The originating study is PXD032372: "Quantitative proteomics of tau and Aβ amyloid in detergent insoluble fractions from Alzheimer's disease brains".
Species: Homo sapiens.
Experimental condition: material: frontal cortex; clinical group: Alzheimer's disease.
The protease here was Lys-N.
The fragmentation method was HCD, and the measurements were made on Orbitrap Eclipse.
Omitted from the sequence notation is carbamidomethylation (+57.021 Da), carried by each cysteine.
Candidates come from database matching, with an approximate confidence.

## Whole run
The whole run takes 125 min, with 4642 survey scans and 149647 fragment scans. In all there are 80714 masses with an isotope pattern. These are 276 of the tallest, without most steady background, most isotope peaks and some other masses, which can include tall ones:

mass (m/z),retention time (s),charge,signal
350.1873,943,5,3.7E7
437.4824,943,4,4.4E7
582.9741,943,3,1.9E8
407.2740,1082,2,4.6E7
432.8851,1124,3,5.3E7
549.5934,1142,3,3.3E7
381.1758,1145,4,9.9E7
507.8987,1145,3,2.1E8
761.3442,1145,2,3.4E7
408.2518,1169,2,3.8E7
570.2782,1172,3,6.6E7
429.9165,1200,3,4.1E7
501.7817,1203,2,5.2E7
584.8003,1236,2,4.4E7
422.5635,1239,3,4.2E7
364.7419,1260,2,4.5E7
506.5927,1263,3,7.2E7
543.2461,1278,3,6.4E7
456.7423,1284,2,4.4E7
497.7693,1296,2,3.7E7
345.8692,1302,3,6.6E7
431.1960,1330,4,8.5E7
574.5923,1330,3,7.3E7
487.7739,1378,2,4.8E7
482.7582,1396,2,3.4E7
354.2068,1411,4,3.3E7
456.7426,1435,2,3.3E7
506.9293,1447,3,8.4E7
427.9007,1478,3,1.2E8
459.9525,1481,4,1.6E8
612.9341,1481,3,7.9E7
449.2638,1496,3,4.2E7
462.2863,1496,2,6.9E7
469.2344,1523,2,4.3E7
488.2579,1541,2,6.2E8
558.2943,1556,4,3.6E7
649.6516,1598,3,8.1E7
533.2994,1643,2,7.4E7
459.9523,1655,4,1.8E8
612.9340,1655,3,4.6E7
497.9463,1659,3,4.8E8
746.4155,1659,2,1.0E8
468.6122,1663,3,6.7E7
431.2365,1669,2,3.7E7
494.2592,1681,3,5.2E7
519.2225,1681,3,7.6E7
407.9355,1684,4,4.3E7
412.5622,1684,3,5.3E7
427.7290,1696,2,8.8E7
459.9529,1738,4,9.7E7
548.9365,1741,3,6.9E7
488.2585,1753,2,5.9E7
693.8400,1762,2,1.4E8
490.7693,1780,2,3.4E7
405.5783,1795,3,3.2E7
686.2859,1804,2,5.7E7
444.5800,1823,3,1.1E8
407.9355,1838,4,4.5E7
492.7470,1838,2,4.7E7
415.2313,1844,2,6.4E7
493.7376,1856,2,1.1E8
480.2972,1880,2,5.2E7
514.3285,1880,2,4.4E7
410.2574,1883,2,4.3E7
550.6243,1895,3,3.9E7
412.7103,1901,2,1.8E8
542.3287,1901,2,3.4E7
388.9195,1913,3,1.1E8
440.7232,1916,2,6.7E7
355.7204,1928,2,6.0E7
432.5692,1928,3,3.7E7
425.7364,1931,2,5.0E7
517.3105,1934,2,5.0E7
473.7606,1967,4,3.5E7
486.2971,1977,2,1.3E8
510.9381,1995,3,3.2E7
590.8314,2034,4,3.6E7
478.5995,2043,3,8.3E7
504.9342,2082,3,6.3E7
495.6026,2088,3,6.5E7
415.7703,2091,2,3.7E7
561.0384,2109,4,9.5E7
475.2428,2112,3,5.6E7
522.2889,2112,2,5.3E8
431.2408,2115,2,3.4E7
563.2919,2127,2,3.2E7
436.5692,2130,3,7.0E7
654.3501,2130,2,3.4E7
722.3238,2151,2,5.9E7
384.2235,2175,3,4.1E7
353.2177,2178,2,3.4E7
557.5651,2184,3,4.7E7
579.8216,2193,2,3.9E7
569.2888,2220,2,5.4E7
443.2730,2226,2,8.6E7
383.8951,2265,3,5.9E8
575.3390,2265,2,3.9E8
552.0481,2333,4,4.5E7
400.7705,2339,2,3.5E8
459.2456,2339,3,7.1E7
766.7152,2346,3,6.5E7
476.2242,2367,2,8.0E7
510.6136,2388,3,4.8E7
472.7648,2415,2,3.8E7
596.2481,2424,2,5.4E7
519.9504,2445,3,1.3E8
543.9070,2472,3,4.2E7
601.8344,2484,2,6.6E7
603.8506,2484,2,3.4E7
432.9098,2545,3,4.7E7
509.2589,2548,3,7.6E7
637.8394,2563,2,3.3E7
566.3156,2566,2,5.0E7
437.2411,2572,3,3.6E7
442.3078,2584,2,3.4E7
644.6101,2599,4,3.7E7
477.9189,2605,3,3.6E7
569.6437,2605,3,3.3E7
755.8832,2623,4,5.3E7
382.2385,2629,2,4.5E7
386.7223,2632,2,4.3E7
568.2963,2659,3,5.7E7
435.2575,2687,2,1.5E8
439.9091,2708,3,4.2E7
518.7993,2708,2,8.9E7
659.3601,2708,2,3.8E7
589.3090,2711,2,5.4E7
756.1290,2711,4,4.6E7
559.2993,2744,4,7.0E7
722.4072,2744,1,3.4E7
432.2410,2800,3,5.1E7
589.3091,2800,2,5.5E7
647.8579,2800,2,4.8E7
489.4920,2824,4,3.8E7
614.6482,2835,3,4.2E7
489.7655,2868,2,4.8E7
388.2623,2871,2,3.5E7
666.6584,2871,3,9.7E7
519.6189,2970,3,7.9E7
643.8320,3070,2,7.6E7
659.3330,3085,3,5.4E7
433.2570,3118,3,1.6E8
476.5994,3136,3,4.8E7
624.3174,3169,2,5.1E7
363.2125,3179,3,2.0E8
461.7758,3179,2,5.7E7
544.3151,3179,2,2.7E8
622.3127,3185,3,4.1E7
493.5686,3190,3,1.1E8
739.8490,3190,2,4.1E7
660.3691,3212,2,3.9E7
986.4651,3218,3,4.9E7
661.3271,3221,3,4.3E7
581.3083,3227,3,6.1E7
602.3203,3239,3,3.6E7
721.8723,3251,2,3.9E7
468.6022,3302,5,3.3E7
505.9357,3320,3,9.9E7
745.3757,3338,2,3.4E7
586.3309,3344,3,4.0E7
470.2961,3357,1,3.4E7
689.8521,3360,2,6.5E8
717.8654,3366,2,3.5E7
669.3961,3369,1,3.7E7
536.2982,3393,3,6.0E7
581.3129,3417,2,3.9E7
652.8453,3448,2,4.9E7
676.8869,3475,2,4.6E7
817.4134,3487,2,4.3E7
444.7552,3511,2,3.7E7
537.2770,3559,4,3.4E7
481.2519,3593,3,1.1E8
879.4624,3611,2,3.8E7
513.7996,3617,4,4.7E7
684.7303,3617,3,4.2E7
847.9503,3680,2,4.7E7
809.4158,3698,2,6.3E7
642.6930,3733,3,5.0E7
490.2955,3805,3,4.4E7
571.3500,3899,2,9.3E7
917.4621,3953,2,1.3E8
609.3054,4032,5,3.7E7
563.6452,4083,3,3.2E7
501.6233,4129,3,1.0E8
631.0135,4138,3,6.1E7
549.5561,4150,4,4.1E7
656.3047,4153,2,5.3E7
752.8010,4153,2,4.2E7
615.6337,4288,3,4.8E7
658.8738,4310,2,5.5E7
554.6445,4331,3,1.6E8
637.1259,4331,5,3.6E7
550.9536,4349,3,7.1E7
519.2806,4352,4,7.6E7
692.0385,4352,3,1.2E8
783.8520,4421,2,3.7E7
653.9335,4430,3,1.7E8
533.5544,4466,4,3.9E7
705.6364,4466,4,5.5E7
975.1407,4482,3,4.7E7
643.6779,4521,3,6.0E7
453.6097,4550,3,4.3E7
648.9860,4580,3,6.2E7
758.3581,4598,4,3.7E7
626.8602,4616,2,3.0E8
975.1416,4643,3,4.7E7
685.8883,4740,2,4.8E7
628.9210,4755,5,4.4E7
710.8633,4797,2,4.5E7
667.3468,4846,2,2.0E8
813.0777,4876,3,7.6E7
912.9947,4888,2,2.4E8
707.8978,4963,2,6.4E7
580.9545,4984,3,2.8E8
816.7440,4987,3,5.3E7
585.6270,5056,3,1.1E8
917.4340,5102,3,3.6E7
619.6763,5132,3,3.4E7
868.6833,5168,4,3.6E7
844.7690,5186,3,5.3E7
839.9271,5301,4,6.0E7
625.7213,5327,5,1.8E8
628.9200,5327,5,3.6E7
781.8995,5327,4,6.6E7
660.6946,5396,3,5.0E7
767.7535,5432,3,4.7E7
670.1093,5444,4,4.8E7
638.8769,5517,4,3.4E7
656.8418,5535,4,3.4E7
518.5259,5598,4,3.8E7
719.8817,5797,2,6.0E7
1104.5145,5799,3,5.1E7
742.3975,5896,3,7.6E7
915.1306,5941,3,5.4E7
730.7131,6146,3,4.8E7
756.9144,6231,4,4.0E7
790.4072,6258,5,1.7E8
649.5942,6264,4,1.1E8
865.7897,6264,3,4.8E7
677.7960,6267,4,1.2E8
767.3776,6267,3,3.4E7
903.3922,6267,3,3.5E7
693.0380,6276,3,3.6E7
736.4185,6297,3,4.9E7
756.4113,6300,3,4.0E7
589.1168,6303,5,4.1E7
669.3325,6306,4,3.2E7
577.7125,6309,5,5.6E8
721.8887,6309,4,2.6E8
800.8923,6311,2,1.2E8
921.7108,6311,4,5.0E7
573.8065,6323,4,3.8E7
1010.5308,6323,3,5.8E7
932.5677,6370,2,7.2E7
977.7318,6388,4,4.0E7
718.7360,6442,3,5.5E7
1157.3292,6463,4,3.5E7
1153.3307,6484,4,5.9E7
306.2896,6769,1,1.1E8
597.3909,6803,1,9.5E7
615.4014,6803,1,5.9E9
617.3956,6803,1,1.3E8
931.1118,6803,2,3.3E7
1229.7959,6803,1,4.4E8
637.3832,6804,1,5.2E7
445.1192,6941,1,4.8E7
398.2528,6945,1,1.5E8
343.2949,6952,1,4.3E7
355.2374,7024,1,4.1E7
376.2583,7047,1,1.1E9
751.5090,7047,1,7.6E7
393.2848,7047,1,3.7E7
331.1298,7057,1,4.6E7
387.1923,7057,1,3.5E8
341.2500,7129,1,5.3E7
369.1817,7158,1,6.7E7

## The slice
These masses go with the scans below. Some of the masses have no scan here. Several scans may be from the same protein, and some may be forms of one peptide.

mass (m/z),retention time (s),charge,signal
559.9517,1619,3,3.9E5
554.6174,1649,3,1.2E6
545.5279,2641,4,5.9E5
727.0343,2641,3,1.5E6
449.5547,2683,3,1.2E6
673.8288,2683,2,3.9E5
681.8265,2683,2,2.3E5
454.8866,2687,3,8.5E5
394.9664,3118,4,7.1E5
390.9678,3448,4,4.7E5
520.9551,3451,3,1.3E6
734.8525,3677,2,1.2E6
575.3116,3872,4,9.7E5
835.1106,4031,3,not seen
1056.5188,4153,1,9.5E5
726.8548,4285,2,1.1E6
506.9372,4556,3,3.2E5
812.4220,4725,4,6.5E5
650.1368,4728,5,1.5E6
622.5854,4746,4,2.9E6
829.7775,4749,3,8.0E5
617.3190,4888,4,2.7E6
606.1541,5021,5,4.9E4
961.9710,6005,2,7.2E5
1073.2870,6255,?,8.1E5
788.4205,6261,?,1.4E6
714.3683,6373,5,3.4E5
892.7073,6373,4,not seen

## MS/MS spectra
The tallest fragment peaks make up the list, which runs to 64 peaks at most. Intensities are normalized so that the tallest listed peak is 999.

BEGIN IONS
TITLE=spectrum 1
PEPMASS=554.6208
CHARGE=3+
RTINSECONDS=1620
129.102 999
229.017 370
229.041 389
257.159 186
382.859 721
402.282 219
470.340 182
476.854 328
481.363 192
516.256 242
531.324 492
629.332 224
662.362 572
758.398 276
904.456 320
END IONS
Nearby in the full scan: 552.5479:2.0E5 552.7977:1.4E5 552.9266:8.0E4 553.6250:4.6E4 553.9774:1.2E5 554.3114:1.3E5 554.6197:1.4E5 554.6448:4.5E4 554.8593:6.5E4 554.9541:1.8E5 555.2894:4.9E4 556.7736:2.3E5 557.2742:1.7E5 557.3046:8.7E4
Matched peaks:
129.10 y1-H2O
257.16 b2
402.28 y3
516.26 b4
531.32 y4
629.33 b5
662.36 y5
758.40 b6
904.46 y7
Plausible peptides:
- KQQMLENQMEVRK: 99%
From: Spectrin beta chain, non-erythrocytic 1 (SPTBN1, Q01082)

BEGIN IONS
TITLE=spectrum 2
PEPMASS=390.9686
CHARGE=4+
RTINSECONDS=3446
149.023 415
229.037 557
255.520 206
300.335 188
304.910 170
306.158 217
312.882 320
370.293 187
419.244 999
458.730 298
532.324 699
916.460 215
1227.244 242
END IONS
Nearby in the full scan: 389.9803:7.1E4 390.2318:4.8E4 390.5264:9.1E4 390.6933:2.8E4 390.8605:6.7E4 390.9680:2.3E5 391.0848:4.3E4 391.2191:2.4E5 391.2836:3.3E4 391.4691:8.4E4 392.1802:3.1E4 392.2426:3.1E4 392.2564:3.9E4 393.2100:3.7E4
Matched peaks:
306.16 b8³⁺
419.24 y3
458.73 b8²⁺
532.32 y4
916.46 b8
Plausible peptides:
- KNRETASELLMRL: 90%
From: Spectrin beta chain, non-erythrocytic 1 (SPTBN1, Q01082)

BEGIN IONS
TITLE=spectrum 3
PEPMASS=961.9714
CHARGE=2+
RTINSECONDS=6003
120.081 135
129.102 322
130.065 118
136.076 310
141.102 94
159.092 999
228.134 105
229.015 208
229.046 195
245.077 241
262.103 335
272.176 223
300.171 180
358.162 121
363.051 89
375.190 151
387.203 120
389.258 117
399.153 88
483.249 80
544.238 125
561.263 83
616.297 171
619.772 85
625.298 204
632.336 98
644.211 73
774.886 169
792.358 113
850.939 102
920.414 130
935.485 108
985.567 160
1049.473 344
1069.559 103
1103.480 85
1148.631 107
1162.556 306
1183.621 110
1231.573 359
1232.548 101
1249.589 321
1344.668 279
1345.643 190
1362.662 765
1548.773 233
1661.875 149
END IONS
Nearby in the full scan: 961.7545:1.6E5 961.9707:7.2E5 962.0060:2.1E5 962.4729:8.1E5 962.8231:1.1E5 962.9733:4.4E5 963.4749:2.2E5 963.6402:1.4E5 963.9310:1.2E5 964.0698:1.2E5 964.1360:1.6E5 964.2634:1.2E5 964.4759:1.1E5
Matched peaks:
120.08 immonium F
159.09 immonium W
228.13 int. IN
245.08 y2-NH3
262.10 y2
272.18 int. LW-CO
300.17 int. LW
358.16 y3-NH3
375.19 y3
387.20 int. SLW
389.26 b3
544.24 y4-NH3
561.26 y4
616.30 b10-H2O²⁺
625.30 b10²⁺
632.34 b5
774.89 b12²⁺
792.36 b6
920.41 b7
1049.47 b8
1162.56 b9
1231.57 b10-H2O
1232.55 b10-NH3
1249.59 b10
1344.67 b11-H2O
1345.64 b11-NH3
1362.66 b11
1548.77 b12
Plausible peptides:
- KFLQDCQELSLWINE: 99%
From: Spectrin beta chain, non-erythrocytic 1 (SPTBN1, Q01082)

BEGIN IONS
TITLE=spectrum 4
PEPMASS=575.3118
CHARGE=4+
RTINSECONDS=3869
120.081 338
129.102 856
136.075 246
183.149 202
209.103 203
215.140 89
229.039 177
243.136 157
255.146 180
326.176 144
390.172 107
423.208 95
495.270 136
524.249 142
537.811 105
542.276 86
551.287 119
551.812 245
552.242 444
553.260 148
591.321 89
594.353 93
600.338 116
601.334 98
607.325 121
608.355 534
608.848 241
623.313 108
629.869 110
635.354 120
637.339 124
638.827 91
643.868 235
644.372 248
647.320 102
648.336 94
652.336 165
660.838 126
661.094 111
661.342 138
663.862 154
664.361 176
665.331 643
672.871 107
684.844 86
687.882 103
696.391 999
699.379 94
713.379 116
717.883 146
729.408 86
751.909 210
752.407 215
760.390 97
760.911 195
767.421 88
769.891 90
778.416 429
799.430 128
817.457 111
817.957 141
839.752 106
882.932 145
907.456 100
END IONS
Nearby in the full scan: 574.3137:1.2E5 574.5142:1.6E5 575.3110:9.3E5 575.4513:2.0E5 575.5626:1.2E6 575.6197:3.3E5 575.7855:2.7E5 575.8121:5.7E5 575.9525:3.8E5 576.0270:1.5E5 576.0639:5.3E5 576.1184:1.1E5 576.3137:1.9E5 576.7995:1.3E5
Matched peaks:
120.08 immonium F
390.17 int. M(+15.99)EL
423.21 b3
524.25 a4
552.24 b4
591.32 y10²⁺
601.33 b5-CH4SO
607.33 b10-H2O²⁺
637.34 a5
647.32 b5-H2O
665.33 b5
687.88 y12-NH3²⁺
696.39 y12²⁺
751.91 y13-H2O²⁺
752.41 y13-NH3²⁺
760.91 y13²⁺
778.42 b6
817.46 y14²⁺
817.96 y14²⁺ 13C
907.46 b7
Plausible peptides:
- KFM(+15.99)ELLEPLNERKHNLLAS: 90%
From: Spectrin beta chain, non-erythrocytic 1 (SPTBN1, Q01082)

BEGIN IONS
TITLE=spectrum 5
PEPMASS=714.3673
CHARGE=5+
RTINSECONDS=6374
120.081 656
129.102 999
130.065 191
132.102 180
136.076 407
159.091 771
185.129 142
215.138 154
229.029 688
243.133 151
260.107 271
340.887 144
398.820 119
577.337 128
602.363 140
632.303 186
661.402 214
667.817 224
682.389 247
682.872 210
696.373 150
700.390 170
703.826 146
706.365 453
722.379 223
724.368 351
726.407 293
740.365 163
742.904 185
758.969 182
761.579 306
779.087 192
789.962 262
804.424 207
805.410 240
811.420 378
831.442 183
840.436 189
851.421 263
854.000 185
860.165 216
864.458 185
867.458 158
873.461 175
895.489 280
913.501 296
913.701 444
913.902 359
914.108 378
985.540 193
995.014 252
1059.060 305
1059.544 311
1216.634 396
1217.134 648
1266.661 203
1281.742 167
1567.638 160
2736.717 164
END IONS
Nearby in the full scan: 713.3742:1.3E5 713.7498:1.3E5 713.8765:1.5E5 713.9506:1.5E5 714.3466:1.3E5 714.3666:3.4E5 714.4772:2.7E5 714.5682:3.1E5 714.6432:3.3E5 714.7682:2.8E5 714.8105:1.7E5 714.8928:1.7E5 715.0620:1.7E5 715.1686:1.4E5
Matched peaks:
132.10 y1
159.09 immonium W
215.14 y2-H2O
632.30 b11²⁺
667.82 b12²⁺
696.37 a6
706.37 b19³⁺
722.38 y6
724.37 b6
811.42 b22³⁺
851.42 y7
985.54 b18-H2O²⁺
1059.06 b19²⁺
1216.63 b22²⁺
1217.13 y21²⁺
Plausible peptides:
- KLESEHPDQAQAILSRLAEISDVWEEMKTTL: 90%
From: Spectrin beta chain, non-erythrocytic 1 (SPTBN1, Q01082)

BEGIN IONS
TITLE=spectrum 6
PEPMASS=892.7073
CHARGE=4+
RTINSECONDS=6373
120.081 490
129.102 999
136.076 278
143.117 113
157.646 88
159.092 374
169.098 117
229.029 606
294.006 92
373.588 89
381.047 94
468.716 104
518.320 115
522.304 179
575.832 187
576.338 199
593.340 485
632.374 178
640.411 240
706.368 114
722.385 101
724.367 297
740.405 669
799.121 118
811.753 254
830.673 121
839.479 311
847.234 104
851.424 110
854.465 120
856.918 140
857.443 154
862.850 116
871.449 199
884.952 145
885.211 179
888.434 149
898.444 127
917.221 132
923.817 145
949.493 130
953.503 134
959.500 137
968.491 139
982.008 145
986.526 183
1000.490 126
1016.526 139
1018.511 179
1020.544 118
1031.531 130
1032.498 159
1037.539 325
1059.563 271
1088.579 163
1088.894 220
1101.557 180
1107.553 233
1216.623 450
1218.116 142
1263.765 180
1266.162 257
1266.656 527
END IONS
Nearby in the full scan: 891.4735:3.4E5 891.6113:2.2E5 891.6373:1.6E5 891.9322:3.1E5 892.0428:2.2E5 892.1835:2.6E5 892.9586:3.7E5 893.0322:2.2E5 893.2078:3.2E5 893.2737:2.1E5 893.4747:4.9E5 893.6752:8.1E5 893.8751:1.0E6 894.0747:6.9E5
Same neutral mass as scan 5, at another charge and at about the same time. Recurring here: scan 5's b6, b19³⁺, b22²⁺, y6 and y7.
Matched peaks:
159.09 immonium W
468.72 b8²⁺
593.34 y5
706.37 b19³⁺
722.39 y6
724.37 b6
811.75 y21³⁺
851.42 y7
888.43 p-NH3⁴⁺
949.49 b25³⁺
1037.54 y27³⁺
1216.62 b22²⁺
1266.16 b23²⁺
1266.66 b23²⁺ 13C
Plausible peptides:
- KLESEHPDQAQAILSRLAEISDVWEEMKTTL: 90%
From: Spectrin beta chain, non-erythrocytic 1 (SPTBN1, Q01082)

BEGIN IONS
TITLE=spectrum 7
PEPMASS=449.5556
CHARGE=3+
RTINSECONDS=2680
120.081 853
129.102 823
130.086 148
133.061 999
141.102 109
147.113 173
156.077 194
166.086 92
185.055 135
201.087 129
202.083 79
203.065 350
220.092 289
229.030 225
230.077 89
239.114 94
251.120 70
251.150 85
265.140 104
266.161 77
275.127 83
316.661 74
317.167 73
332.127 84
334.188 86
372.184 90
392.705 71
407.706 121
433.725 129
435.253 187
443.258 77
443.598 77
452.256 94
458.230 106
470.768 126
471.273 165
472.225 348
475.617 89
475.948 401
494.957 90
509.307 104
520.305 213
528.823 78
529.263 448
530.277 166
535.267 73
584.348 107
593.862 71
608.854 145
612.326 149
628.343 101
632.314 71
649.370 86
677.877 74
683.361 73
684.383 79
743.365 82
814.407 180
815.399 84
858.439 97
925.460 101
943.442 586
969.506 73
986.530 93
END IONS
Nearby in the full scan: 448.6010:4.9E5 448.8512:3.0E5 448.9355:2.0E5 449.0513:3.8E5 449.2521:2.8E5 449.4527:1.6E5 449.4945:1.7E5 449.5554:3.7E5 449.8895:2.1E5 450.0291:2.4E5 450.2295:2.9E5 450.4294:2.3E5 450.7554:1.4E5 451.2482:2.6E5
Matched peaks:
120.08 immonium F
133.06 y1
202.08 y2-H2O
203.07 y2-NH3
220.09 y2
266.16 b2
332.13 int. MAE
372.18 b6²⁺
407.71 b7²⁺
472.23 b8²⁺
612.33 b5
743.37 b6
814.41 b7
943.44 b8
Plausible peptides:
- KHQAFMAELASN: 99%
From: Spectrin beta chain, non-erythrocytic 1 (SPTBN1, Q01082)

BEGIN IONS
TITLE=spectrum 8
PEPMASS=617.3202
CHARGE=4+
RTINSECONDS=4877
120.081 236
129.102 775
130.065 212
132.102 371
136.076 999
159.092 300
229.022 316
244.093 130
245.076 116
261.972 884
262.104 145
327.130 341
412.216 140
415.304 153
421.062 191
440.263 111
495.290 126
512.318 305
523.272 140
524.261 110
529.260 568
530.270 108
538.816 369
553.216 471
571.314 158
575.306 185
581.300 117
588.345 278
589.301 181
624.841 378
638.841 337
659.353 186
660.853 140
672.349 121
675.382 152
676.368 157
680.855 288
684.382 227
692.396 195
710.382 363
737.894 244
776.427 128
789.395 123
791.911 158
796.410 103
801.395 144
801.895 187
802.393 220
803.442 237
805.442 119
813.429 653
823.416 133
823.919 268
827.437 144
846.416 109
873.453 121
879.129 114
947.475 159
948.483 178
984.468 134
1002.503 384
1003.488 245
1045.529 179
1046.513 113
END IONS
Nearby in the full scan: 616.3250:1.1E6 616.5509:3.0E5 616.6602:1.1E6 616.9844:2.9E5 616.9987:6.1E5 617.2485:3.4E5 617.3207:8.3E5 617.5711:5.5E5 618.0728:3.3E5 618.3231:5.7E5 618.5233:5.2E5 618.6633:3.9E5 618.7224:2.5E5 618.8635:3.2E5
Matched peaks:
129.10 b2²⁺
136.08 immonium Y
524.26 y9²⁺
538.82 b9²⁺
588.35 b10²⁺
710.38 b12²⁺
791.91 b13²⁺
827.44 b14²⁺
Plausible peptides:
- KKHQILEQAVEDYAETVHQLS: 90%
From: Spectrin beta chain, non-erythrocytic 1 (SPTBN1, Q01082)

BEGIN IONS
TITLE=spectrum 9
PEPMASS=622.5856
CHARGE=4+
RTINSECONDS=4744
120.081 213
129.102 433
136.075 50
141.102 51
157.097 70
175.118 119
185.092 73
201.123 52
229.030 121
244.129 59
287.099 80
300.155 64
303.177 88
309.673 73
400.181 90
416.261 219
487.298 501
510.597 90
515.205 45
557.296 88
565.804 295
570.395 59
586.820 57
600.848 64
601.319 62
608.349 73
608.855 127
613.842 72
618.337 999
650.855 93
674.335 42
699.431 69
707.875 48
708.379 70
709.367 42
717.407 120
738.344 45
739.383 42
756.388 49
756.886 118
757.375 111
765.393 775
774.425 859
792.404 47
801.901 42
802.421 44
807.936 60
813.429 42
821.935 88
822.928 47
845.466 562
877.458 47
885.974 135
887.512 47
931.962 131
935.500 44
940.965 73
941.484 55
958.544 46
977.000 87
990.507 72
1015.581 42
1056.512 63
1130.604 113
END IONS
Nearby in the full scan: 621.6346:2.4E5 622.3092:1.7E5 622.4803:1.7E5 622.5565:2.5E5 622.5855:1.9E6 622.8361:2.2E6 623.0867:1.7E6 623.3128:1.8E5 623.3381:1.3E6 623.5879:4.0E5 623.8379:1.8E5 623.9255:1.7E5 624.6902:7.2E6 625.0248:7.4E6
Matched peaks:
129.10 int. GV-CO
157.10 int. GV
175.12 y1
287.10 int. GND
300.16 int. DLA
303.18 y2
309.67 y5²⁺
400.18 int. DLGN
416.26 y3
487.30 y4
510.60 b14³⁺
557.30 b10-NH3²⁺
565.80 b10²⁺
570.40 b5
618.34 y5
650.86 b12²⁺
699.43 b6
707.88 b13²⁺
708.38 b13²⁺ 13C
717.41 y6
756.39 b14-H2O²⁺
756.89 b14-NH3²⁺
765.39 b14²⁺
774.43 y7
792.40 y15-NH3²⁺
813.43 b15-NH3²⁺
821.94 b15²⁺
845.47 y8
877.46 b17-NH3²⁺
885.97 b17²⁺
887.51 b8
935.50 b18²⁺
958.54 y9
1015.58 b9
1130.60 b10
Plausible peptides:
- KTKVIESTQDLGNDLAGVMALQR: 99%
From: Spectrin beta chain, non-erythrocytic 1 (SPTBN1, Q01082)

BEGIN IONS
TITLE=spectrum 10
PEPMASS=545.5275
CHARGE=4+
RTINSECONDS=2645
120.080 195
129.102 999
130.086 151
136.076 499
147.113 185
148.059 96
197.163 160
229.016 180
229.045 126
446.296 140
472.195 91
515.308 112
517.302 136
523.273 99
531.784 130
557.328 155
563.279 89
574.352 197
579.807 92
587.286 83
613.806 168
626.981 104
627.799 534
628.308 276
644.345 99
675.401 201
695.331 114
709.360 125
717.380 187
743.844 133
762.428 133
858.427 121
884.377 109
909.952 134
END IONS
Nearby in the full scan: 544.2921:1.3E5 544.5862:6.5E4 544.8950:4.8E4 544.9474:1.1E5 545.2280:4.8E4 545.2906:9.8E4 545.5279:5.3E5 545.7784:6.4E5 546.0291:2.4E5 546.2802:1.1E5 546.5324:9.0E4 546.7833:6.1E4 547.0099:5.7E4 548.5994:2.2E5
Matched peaks:
129.10 y1-H2O
130.09 y1-NH3
136.08 immonium Y
147.11 y1
446.30 y4
557.33 y5-NH3
563.28 b11²⁺
574.35 y5
627.80 b12²⁺
675.40 y6
717.38 b7
743.84 b14-H2O²⁺
762.43 y7
Plausible peptides:
- KIVSSSDVGHDEYSTQSLVK: 90%
From: Spectrin beta chain, non-erythrocytic 1 (SPTBN1, Q01082)

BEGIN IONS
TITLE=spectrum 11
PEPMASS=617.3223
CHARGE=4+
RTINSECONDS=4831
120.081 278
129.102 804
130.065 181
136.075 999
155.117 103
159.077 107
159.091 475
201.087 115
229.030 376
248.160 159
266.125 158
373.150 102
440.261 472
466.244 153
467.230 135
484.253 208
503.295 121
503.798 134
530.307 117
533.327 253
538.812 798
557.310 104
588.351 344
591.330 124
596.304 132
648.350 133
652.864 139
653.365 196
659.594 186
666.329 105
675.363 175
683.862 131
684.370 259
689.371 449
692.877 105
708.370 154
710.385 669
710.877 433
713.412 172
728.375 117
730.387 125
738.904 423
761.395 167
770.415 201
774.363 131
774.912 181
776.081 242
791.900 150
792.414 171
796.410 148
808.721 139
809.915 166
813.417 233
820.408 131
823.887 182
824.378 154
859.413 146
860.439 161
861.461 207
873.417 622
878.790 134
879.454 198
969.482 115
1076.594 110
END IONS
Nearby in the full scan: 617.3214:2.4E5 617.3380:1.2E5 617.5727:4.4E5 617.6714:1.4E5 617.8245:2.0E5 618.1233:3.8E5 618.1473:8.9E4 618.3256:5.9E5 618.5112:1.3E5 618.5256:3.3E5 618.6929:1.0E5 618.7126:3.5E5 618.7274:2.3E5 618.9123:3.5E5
Same precursor as scan 8. Recurring here: scan 8's b2²⁺, b9²⁺, b10²⁺, b12²⁺ and b13²⁺.
Matched peaks:
129.10 b2²⁺
136.08 immonium Y
466.24 y4-H2O
467.23 y4-NH3
484.25 y4
503.30 b8²⁺
503.80 b8²⁺ 13C
530.31 b9-NH3²⁺
538.81 b9²⁺
588.35 b10²⁺
652.86 b11²⁺
653.37 b11²⁺ 13C
684.37 y6
710.39 b12²⁺
791.90 b13²⁺
813.42 y7
Plausible peptides:
- KKHQILEQAVEDYAETVHQLS: 99%
From: Spectrin beta chain, non-erythrocytic 1 (SPTBN1, Q01082)

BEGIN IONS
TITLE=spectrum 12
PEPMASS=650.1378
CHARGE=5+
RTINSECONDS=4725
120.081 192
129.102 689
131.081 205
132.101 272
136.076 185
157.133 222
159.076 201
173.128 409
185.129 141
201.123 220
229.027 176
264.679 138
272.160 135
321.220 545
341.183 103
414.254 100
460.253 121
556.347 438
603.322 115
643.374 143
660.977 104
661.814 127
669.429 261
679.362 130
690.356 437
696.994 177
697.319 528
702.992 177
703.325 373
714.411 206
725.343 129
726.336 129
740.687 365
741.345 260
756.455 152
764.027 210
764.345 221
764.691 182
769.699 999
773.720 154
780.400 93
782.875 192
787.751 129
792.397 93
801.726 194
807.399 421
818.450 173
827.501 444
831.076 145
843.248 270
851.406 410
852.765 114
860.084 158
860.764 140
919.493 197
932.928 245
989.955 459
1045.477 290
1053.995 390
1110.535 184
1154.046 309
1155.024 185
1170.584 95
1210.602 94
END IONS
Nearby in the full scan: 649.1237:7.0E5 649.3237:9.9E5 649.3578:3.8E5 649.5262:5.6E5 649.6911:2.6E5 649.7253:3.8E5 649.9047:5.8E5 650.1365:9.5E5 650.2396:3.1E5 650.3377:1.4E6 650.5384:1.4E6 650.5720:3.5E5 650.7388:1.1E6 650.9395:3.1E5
Matched peaks:
129.10 b2²⁺
131.08 int. SA-CO
136.08 immonium Y
157.13 int. AL-CO
159.08 int. SA
173.13 int. LS-CO
185.13 int. AL
201.12 int. LS
272.16 int. LSA
414.25 b8²⁺
460.25 y7²⁺
556.35 b5
603.32 y4
661.81 y10²⁺
669.43 b6
690.36 y5
702.99 y16³⁺
703.33 y16³⁺ 13C
726.34 y11²⁺
740.69 y17³⁺
756.46 b7
769.70 y18³⁺
782.88 y12²⁺
807.40 y19³⁺
818.45 y6
827.50 b8
831.08 y20³⁺
851.41 y13²⁺
860.08 y21³⁺
919.49 y7
932.93 y14²⁺
989.96 y15²⁺
1045.48 y16-NH3²⁺
1054.00 y16²⁺
1110.54 y17²⁺
1154.05 y18²⁺
1210.60 y19²⁺
Plausible peptides:
- KKDALLSALSIQNYHLECNETKSWIRE: 99%
From: Spectrin beta chain, non-erythrocytic 1 (SPTBN1, Q01082)

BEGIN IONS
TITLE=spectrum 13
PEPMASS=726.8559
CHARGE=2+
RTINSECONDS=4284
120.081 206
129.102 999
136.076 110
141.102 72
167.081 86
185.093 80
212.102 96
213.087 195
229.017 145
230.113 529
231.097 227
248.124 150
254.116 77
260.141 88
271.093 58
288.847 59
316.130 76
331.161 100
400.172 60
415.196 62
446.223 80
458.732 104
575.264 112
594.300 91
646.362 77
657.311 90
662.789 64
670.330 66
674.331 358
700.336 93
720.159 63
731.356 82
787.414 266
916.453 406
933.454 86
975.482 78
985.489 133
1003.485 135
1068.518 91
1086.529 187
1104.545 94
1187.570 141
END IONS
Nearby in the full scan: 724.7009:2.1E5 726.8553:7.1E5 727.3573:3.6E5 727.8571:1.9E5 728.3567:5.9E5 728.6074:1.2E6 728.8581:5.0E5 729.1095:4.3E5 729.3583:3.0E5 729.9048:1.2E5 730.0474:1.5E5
Matched peaks:
230.11 y2-H2O
231.10 y2-NH3
248.12 y2
260.14 b2
316.13 int. WE
331.16 y3-H2O
415.20 int. WEV
446.22 b3
458.73 b7²⁺
575.26 b4
594.30 b10-H2O²⁺
657.31 b5-NH3
674.33 b5
787.41 b6
916.45 b7
985.49 b8-H2O
1003.49 b8
1086.53 b9-H2O
1104.55 b9
1187.57 b10-H2O
Plausible peptides:
- KMWEVLESTTQT: 99%
From: Spectrin beta chain, non-erythrocytic 1 (SPTBN1, Q01082)

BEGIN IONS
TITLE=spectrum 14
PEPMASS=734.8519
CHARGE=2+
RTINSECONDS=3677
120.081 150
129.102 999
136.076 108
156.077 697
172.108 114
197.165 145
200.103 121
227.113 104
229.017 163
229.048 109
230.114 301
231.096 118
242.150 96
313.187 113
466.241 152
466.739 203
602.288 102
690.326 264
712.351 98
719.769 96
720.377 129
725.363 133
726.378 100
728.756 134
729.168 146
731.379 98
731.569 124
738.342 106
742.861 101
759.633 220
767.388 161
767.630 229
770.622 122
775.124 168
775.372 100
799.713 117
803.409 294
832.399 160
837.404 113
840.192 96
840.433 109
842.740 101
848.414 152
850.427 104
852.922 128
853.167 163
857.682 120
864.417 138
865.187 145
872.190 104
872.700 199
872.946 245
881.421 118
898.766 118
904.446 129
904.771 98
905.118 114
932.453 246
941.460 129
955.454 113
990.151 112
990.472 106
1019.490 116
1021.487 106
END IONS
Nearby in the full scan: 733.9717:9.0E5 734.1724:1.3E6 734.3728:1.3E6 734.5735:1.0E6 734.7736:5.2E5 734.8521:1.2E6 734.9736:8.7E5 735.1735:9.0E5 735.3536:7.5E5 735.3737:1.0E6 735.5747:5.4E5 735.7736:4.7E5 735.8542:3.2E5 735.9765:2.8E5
Against scan 13, the neutral mass is about 15.99 Da heavier. Moved by the same mass: that scan's b5 to 690.33, b6 to 803.41, b7 to 932.45, b8 to 1019.49.
Matched peaks:
230.11 y2-H2O
231.10 y2-NH3
602.29 b10-H2O²⁺
690.33 b5
803.41 b6
932.45 b7
990.47 y9-NH3
1019.49 b8
Plausible peptides:
- KM(+15.99)WEVLESTTQT: 90%
From: Spectrin beta chain, non-erythrocytic 1 (SPTBN1, Q01082)

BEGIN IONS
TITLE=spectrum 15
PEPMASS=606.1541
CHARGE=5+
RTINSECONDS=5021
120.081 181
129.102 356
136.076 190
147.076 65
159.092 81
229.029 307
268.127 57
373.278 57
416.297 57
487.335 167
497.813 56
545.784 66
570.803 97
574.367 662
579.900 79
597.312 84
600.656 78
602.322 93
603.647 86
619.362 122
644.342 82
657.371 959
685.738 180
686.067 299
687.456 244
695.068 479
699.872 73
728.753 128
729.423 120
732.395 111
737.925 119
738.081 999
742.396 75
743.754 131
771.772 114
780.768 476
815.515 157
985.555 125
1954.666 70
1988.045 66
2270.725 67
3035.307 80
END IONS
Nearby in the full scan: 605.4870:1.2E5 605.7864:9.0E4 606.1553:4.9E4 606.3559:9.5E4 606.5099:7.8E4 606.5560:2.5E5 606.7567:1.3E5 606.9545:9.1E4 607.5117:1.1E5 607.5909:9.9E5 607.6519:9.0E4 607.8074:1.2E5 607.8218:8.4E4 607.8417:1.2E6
Matched peaks:
129.10 y1-H2O
136.08 immonium Y
159.09 immonium W
416.30 y3
487.34 y4
574.37 y5
619.36 b14³⁺
657.37 b15³⁺
687.46 y6
695.07 b16³⁺
738.08 b17³⁺
780.77 b18³⁺
815.52 y7
985.56 b15²⁺
Plausible peptides:
- KIRERIIYIREQWANLEQLSAIRK: 90%
From: Spectrin beta chain, non-erythrocytic 1 (SPTBN1, Q01082)

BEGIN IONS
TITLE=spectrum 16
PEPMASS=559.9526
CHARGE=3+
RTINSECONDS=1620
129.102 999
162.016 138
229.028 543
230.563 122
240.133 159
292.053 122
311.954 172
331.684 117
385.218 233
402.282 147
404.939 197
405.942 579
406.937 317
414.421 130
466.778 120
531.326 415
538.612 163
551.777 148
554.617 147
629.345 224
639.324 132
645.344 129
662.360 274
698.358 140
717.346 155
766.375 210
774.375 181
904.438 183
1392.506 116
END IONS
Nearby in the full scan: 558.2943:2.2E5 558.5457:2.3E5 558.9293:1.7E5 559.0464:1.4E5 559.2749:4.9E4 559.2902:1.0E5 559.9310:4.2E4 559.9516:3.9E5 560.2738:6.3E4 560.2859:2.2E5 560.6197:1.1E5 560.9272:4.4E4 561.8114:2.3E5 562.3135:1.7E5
Compared with scan 1, this peptide measures about 16.00 Da heavier. The peaks in common include that scan's y3, y4 and y5. Moved by the same mass: that scan's b6 to 774.38.
Matched peaks:
129.10 y1-H2O
240.13 b2-NH3
331.68 y5²⁺
385.22 b3
402.28 y3
531.33 y4
645.34 b5
662.36 y5
766.38 b12²⁺
774.38 b6
Plausible peptides:
- KQQM(+15.99)LENQMEVRK: 99%
From: Spectrin beta chain, non-erythrocytic 1 (SPTBN1, Q01082)

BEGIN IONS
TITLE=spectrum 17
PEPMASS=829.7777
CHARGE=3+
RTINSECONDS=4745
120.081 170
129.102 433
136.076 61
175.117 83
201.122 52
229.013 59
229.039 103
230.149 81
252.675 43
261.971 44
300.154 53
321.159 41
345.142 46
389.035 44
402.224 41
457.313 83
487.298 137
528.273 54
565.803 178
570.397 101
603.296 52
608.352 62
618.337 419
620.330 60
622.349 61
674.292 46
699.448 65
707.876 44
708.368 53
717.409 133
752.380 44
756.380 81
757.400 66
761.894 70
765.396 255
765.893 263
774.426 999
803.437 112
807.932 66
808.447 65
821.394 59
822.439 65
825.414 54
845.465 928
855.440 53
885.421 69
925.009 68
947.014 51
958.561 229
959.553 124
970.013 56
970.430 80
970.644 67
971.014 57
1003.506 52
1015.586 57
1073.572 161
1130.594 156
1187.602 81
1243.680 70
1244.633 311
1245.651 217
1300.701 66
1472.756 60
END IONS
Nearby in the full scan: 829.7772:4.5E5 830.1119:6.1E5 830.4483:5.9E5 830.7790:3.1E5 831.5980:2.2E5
Same neutral mass as scan 9, at another charge and at about the same time. Recurring here: that scan's b14²⁺, y1, y4, y5, y6, y7, y8 and y9.
Matched peaks:
175.12 y1
230.15 b2
300.15 int. DLA
345.14 int. TQD
457.31 b4
487.30 y4
565.80 b10²⁺
570.40 b5
618.34 y5
622.35 b11²⁺
699.45 b6
707.88 b13²⁺
717.41 y6
756.38 b14-H2O²⁺
757.40 y7-NH3
765.40 b14²⁺
765.89 b14²⁺ 13C
774.43 y7
845.47 y8
958.56 y9
1015.59 b9
1073.57 y10
1130.59 b10
1187.60 y11
1243.68 b11
1244.63 y12
1300.70 b12
1472.76 y14
Plausible peptides:
- KTKVIESTQDLGNDLAGVMALQR: 99%
From: Spectrin beta chain, non-erythrocytic 1 (SPTBN1, Q01082)

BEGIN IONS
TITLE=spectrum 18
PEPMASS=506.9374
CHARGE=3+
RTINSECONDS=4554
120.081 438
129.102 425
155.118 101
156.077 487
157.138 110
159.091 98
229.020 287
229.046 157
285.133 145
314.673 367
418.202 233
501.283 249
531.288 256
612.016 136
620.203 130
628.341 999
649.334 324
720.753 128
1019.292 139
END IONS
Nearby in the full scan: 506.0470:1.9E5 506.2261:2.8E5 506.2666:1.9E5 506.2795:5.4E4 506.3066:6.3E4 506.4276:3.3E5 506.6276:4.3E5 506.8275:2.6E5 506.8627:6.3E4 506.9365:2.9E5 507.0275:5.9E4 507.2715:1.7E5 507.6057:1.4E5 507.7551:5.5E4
Matched peaks:
120.08 immonium F
314.67 y5²⁺
418.20 y3
531.29 y4
628.34 y5
649.33 b5
Plausible peptides:
- KFMELLEPLNER: 90%
From: Spectrin beta chain, non-erythrocytic 1 (SPTBN1, Q01082)

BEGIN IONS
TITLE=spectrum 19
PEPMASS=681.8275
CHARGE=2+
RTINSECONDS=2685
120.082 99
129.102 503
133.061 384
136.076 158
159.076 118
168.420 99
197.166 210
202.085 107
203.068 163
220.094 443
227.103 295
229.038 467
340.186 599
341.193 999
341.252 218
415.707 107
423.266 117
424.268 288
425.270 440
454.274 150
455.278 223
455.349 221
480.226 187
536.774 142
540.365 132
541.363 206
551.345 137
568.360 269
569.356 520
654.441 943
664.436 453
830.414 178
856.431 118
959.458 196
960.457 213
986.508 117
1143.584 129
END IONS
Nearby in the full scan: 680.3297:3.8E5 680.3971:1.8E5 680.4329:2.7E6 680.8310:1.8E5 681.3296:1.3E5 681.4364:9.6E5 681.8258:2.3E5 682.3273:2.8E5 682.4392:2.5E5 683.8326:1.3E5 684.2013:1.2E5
Compared with scan 7, this peptide measures about 16.00 Da heavier. The peaks in common include scan 7's y1 and y2. Shifted by that mass, divided by the ion's charge: scan 7's b7 to 830.41, b7²⁺ to 415.71, b8 to 959.46, b8²⁺ to 480.23.
Matched peaks:
120.08 immonium F
133.06 y1
202.09 y2-H2O
203.07 y2-NH3
220.09 y2
415.71 b7²⁺
480.23 b8²⁺
536.77 b9²⁺
830.41 b7
959.46 b8
960.46 b8 13C
1143.58 b10
Plausible peptides:
- KHQAFM(+15.99)AELASN: 90%
From: Spectrin beta chain, non-erythrocytic 1 (SPTBN1, Q01082)

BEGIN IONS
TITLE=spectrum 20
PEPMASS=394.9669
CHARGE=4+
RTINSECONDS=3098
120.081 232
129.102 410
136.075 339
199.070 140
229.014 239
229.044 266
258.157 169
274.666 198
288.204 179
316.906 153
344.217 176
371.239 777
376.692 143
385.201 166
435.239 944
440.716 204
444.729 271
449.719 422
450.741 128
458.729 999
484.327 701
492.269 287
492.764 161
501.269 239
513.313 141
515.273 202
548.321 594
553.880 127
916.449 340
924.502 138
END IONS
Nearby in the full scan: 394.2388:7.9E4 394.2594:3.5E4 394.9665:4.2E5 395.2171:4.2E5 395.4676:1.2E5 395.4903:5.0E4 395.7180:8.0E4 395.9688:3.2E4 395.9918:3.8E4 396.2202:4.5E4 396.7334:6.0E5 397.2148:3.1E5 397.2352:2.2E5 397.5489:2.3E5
Relative to scan 2, this peptide measures about 15.99 Da heavier. Recurring here: that scan's b8 and b8²⁺. Shifted by that mass: that scan's y3 to 435.24, y4 to 548.32.
Matched peaks:
274.67 y4²⁺
288.20 y2
371.24 y3-CH4SO
385.20 b7-H2O²⁺
435.24 y3
449.72 b8-H2O²⁺
458.73 b8²⁺
484.33 y4-CH4SO
515.27 b9²⁺
548.32 y4
916.45 b8
Plausible peptides:
- KNRETASELLM(+15.99)RL: 90%
From: Spectrin beta chain, non-erythrocytic 1 (SPTBN1, Q01082)

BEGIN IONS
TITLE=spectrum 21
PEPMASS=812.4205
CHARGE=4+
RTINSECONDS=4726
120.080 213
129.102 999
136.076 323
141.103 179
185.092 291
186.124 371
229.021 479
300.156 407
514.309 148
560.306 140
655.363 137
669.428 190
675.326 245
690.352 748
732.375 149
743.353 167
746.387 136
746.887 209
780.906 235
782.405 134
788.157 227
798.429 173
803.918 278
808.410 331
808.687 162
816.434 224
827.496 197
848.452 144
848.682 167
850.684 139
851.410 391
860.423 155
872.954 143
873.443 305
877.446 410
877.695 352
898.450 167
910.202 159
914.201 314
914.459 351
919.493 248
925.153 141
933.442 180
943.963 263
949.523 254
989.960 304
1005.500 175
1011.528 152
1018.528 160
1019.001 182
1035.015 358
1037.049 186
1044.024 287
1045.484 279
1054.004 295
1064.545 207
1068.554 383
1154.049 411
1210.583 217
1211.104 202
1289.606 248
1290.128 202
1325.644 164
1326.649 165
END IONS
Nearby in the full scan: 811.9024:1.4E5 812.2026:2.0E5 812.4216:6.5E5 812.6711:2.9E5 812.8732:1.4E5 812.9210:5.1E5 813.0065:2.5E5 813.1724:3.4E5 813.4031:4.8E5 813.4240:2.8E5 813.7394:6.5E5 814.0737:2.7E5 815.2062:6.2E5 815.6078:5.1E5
Same neutral mass as scan 12, in a different charge state and at about the same time. The peaks in common include that scan's b8, y5, y7, y13²⁺, y15²⁺, y16²⁺, y18²⁺ and y19²⁺.
Matched peaks:
129.10 b2²⁺
136.08 immonium Y
300.16 int. DAL
514.31 b10²⁺
669.43 b6
690.35 y5
827.50 b8
851.41 y13²⁺
919.49 y7
989.96 y15²⁺
1045.48 y16-NH3²⁺
1054.00 y16²⁺
1154.05 y18²⁺
1210.58 y19²⁺
1289.61 y21²⁺
Plausible peptides:
- KKDALLSALSIQNYHLECNETKSWIRE: 90%
From: Spectrin beta chain, non-erythrocytic 1 (SPTBN1, Q01082)

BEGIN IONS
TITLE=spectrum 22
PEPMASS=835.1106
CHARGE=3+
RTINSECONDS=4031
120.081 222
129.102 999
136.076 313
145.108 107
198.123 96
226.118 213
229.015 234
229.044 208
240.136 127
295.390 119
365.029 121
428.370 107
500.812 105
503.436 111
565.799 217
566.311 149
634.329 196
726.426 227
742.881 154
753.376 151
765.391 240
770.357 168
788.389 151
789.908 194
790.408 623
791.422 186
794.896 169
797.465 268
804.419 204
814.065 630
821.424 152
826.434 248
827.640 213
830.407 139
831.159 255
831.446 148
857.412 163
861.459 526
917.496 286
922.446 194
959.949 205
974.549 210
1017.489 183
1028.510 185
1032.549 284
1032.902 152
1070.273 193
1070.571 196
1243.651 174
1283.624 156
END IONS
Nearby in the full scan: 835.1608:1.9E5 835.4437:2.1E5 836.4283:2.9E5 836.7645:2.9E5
Compared with scan 9, this peptide measures about 16.00 Da heavier. Recurring here: scan 9's b10²⁺ and b14²⁺. Shifted by that mass: that scan's y5 to 634.33, y8 to 861.46, y9 to 974.55.
Matched peaks:
565.80 b10²⁺
634.33 y5
726.43 y7-CH4SO
765.39 b14²⁺
797.47 y8-CH4SO
861.46 y8
974.55 y9
Plausible peptides:
- KTKVIESTQDLGNDLAGVM(+15.99)ALQR: 60%
- none of these: 40%
From: Spectrin beta chain, non-erythrocytic 1 (SPTBN1, Q01082), if the peptide is right

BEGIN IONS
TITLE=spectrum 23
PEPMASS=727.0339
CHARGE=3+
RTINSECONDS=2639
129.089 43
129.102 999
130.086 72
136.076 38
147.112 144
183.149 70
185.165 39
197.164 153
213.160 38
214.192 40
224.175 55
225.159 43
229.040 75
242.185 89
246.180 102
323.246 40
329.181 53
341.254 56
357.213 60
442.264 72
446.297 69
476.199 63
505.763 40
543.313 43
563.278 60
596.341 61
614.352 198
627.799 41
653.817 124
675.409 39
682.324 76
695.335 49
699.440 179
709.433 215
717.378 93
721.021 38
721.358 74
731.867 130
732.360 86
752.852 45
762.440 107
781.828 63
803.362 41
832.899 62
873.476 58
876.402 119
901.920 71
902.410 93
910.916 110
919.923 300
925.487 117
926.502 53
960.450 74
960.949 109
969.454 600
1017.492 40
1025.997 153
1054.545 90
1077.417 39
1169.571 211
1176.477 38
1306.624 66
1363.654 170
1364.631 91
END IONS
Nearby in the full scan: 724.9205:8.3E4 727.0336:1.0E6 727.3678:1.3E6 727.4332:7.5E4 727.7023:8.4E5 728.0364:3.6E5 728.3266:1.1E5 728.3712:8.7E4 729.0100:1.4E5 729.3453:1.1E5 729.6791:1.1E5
Same neutral mass as scan 10, in a different charge state and at about the same time. Recurring here: that scan's b7, b11²⁺, b12²⁺, y1, y4, y6 and y7.
Matched peaks:
129.10 y1-H2O
130.09 y1-NH3
136.08 immonium Y
147.11 y1
185.17 int. IV-CO
213.16 int. IV
214.19 a2
224.18 b2-H2O
225.16 b2-NH3
242.19 b2
246.18 y2
323.25 b3-H2O
329.18 int. QSL
341.25 b3
446.30 y4
505.76 b10²⁺
563.28 b11²⁺
627.80 b12²⁺
653.82 y11²⁺
675.41 y6
682.32 y12²⁺
717.38 b7
721.02 p-H2O³⁺
721.36 p-NH3³⁺
731.87 y13²⁺
752.85 b14²⁺
762.44 y7
803.36 b15²⁺
832.90 y15²⁺
873.48 b9
876.40 y16²⁺
901.92 b17-H2O²⁺
902.41 b17-NH3²⁺
910.92 b17²⁺
919.92 y17²⁺
925.49 y8
960.45 y18-H2O²⁺
960.95 y18-NH3²⁺
969.45 y18²⁺
1017.49 y19-NH3²⁺
1026.00 y19²⁺
1054.55 y9
1169.57 y10
1306.62 y11
1363.65 y12
Plausible peptides:
- KIVSSSDVGHDEYSTQSLVK: 99%
From: Spectrin beta chain, non-erythrocytic 1 (SPTBN1, Q01082)

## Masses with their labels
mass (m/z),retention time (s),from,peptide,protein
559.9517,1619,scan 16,KQQM(+15.99)LENQMEVRK,SPTBN1
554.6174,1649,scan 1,KQQMLENQMEVRK,SPTBN1
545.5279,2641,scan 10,KIVSSSDVGHDEYSTQSLVK,SPTBN1
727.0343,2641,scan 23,KIVSSSDVGHDEYSTQSLVK,SPTBN1
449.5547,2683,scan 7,KHQAFMAELASN,SPTBN1
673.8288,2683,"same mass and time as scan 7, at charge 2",KHQAFMAELASN,SPTBN1
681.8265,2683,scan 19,KHQAFM(+15.99)AELASN,SPTBN1
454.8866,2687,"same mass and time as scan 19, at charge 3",KHQAFM(+15.99)AELASN,SPTBN1
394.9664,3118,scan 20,KNRETASELLM(+15.99)RL,SPTBN1
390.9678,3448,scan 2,KNRETASELLMRL,SPTBN1
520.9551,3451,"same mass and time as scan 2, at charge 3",KNRETASELLMRL,SPTBN1
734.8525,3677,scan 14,KM(+15.99)WEVLESTTQT,SPTBN1
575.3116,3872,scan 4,KFM(+15.99)ELLEPLNERKHNLLAS,SPTBN1
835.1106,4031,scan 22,KTKVIESTQDLGNDLAGVM(+15.99)ALQR (uncertain),"SPTBN1, if the peptide is right"
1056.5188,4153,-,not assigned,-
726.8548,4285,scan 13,KMWEVLESTTQT,SPTBN1
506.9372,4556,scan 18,KFMELLEPLNER,SPTBN1
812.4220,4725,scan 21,KKDALLSALSIQNYHLECNETKSWIRE,SPTBN1
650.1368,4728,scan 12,KKDALLSALSIQNYHLECNETKSWIRE,SPTBN1
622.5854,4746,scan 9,KTKVIESTQDLGNDLAGVMALQR,SPTBN1
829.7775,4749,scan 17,KTKVIESTQDLGNDLAGVMALQR,SPTBN1
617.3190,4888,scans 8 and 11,KKHQILEQAVEDYAETVHQLS,SPTBN1
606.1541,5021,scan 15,KIRERIIYIREQWANLEQLSAIRK,SPTBN1
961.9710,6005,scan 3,KFLQDCQELSLWINE,SPTBN1
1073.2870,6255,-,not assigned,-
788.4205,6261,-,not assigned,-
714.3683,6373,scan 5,KLESEHPDQAQAILSRLAEISDVWEEMKTTL,SPTBN1
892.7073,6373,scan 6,KLESEHPDQAQAILSRLAEISDVWEEMKTTL,SPTBN1

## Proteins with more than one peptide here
- Scans 1, 2, 3, 4, 5, 6, 7, 8, 9, 10, 11, 12, 13, 14, 15, 16, 17, 18, 19, 20, 21 and 23: 13 peptides of Spectrin beta chain, non-erythrocytic 1 (SPTBN1, Q01082). These scans cover residues 714-737, 765-784, 947-996, 1021-1051, 1259-1271, 1279-1293, 1315-1326, 1360-1371, 1421-1433, 1466-1484 and 1632-1652 of its 2364 residues. Scan 22 may belong here too.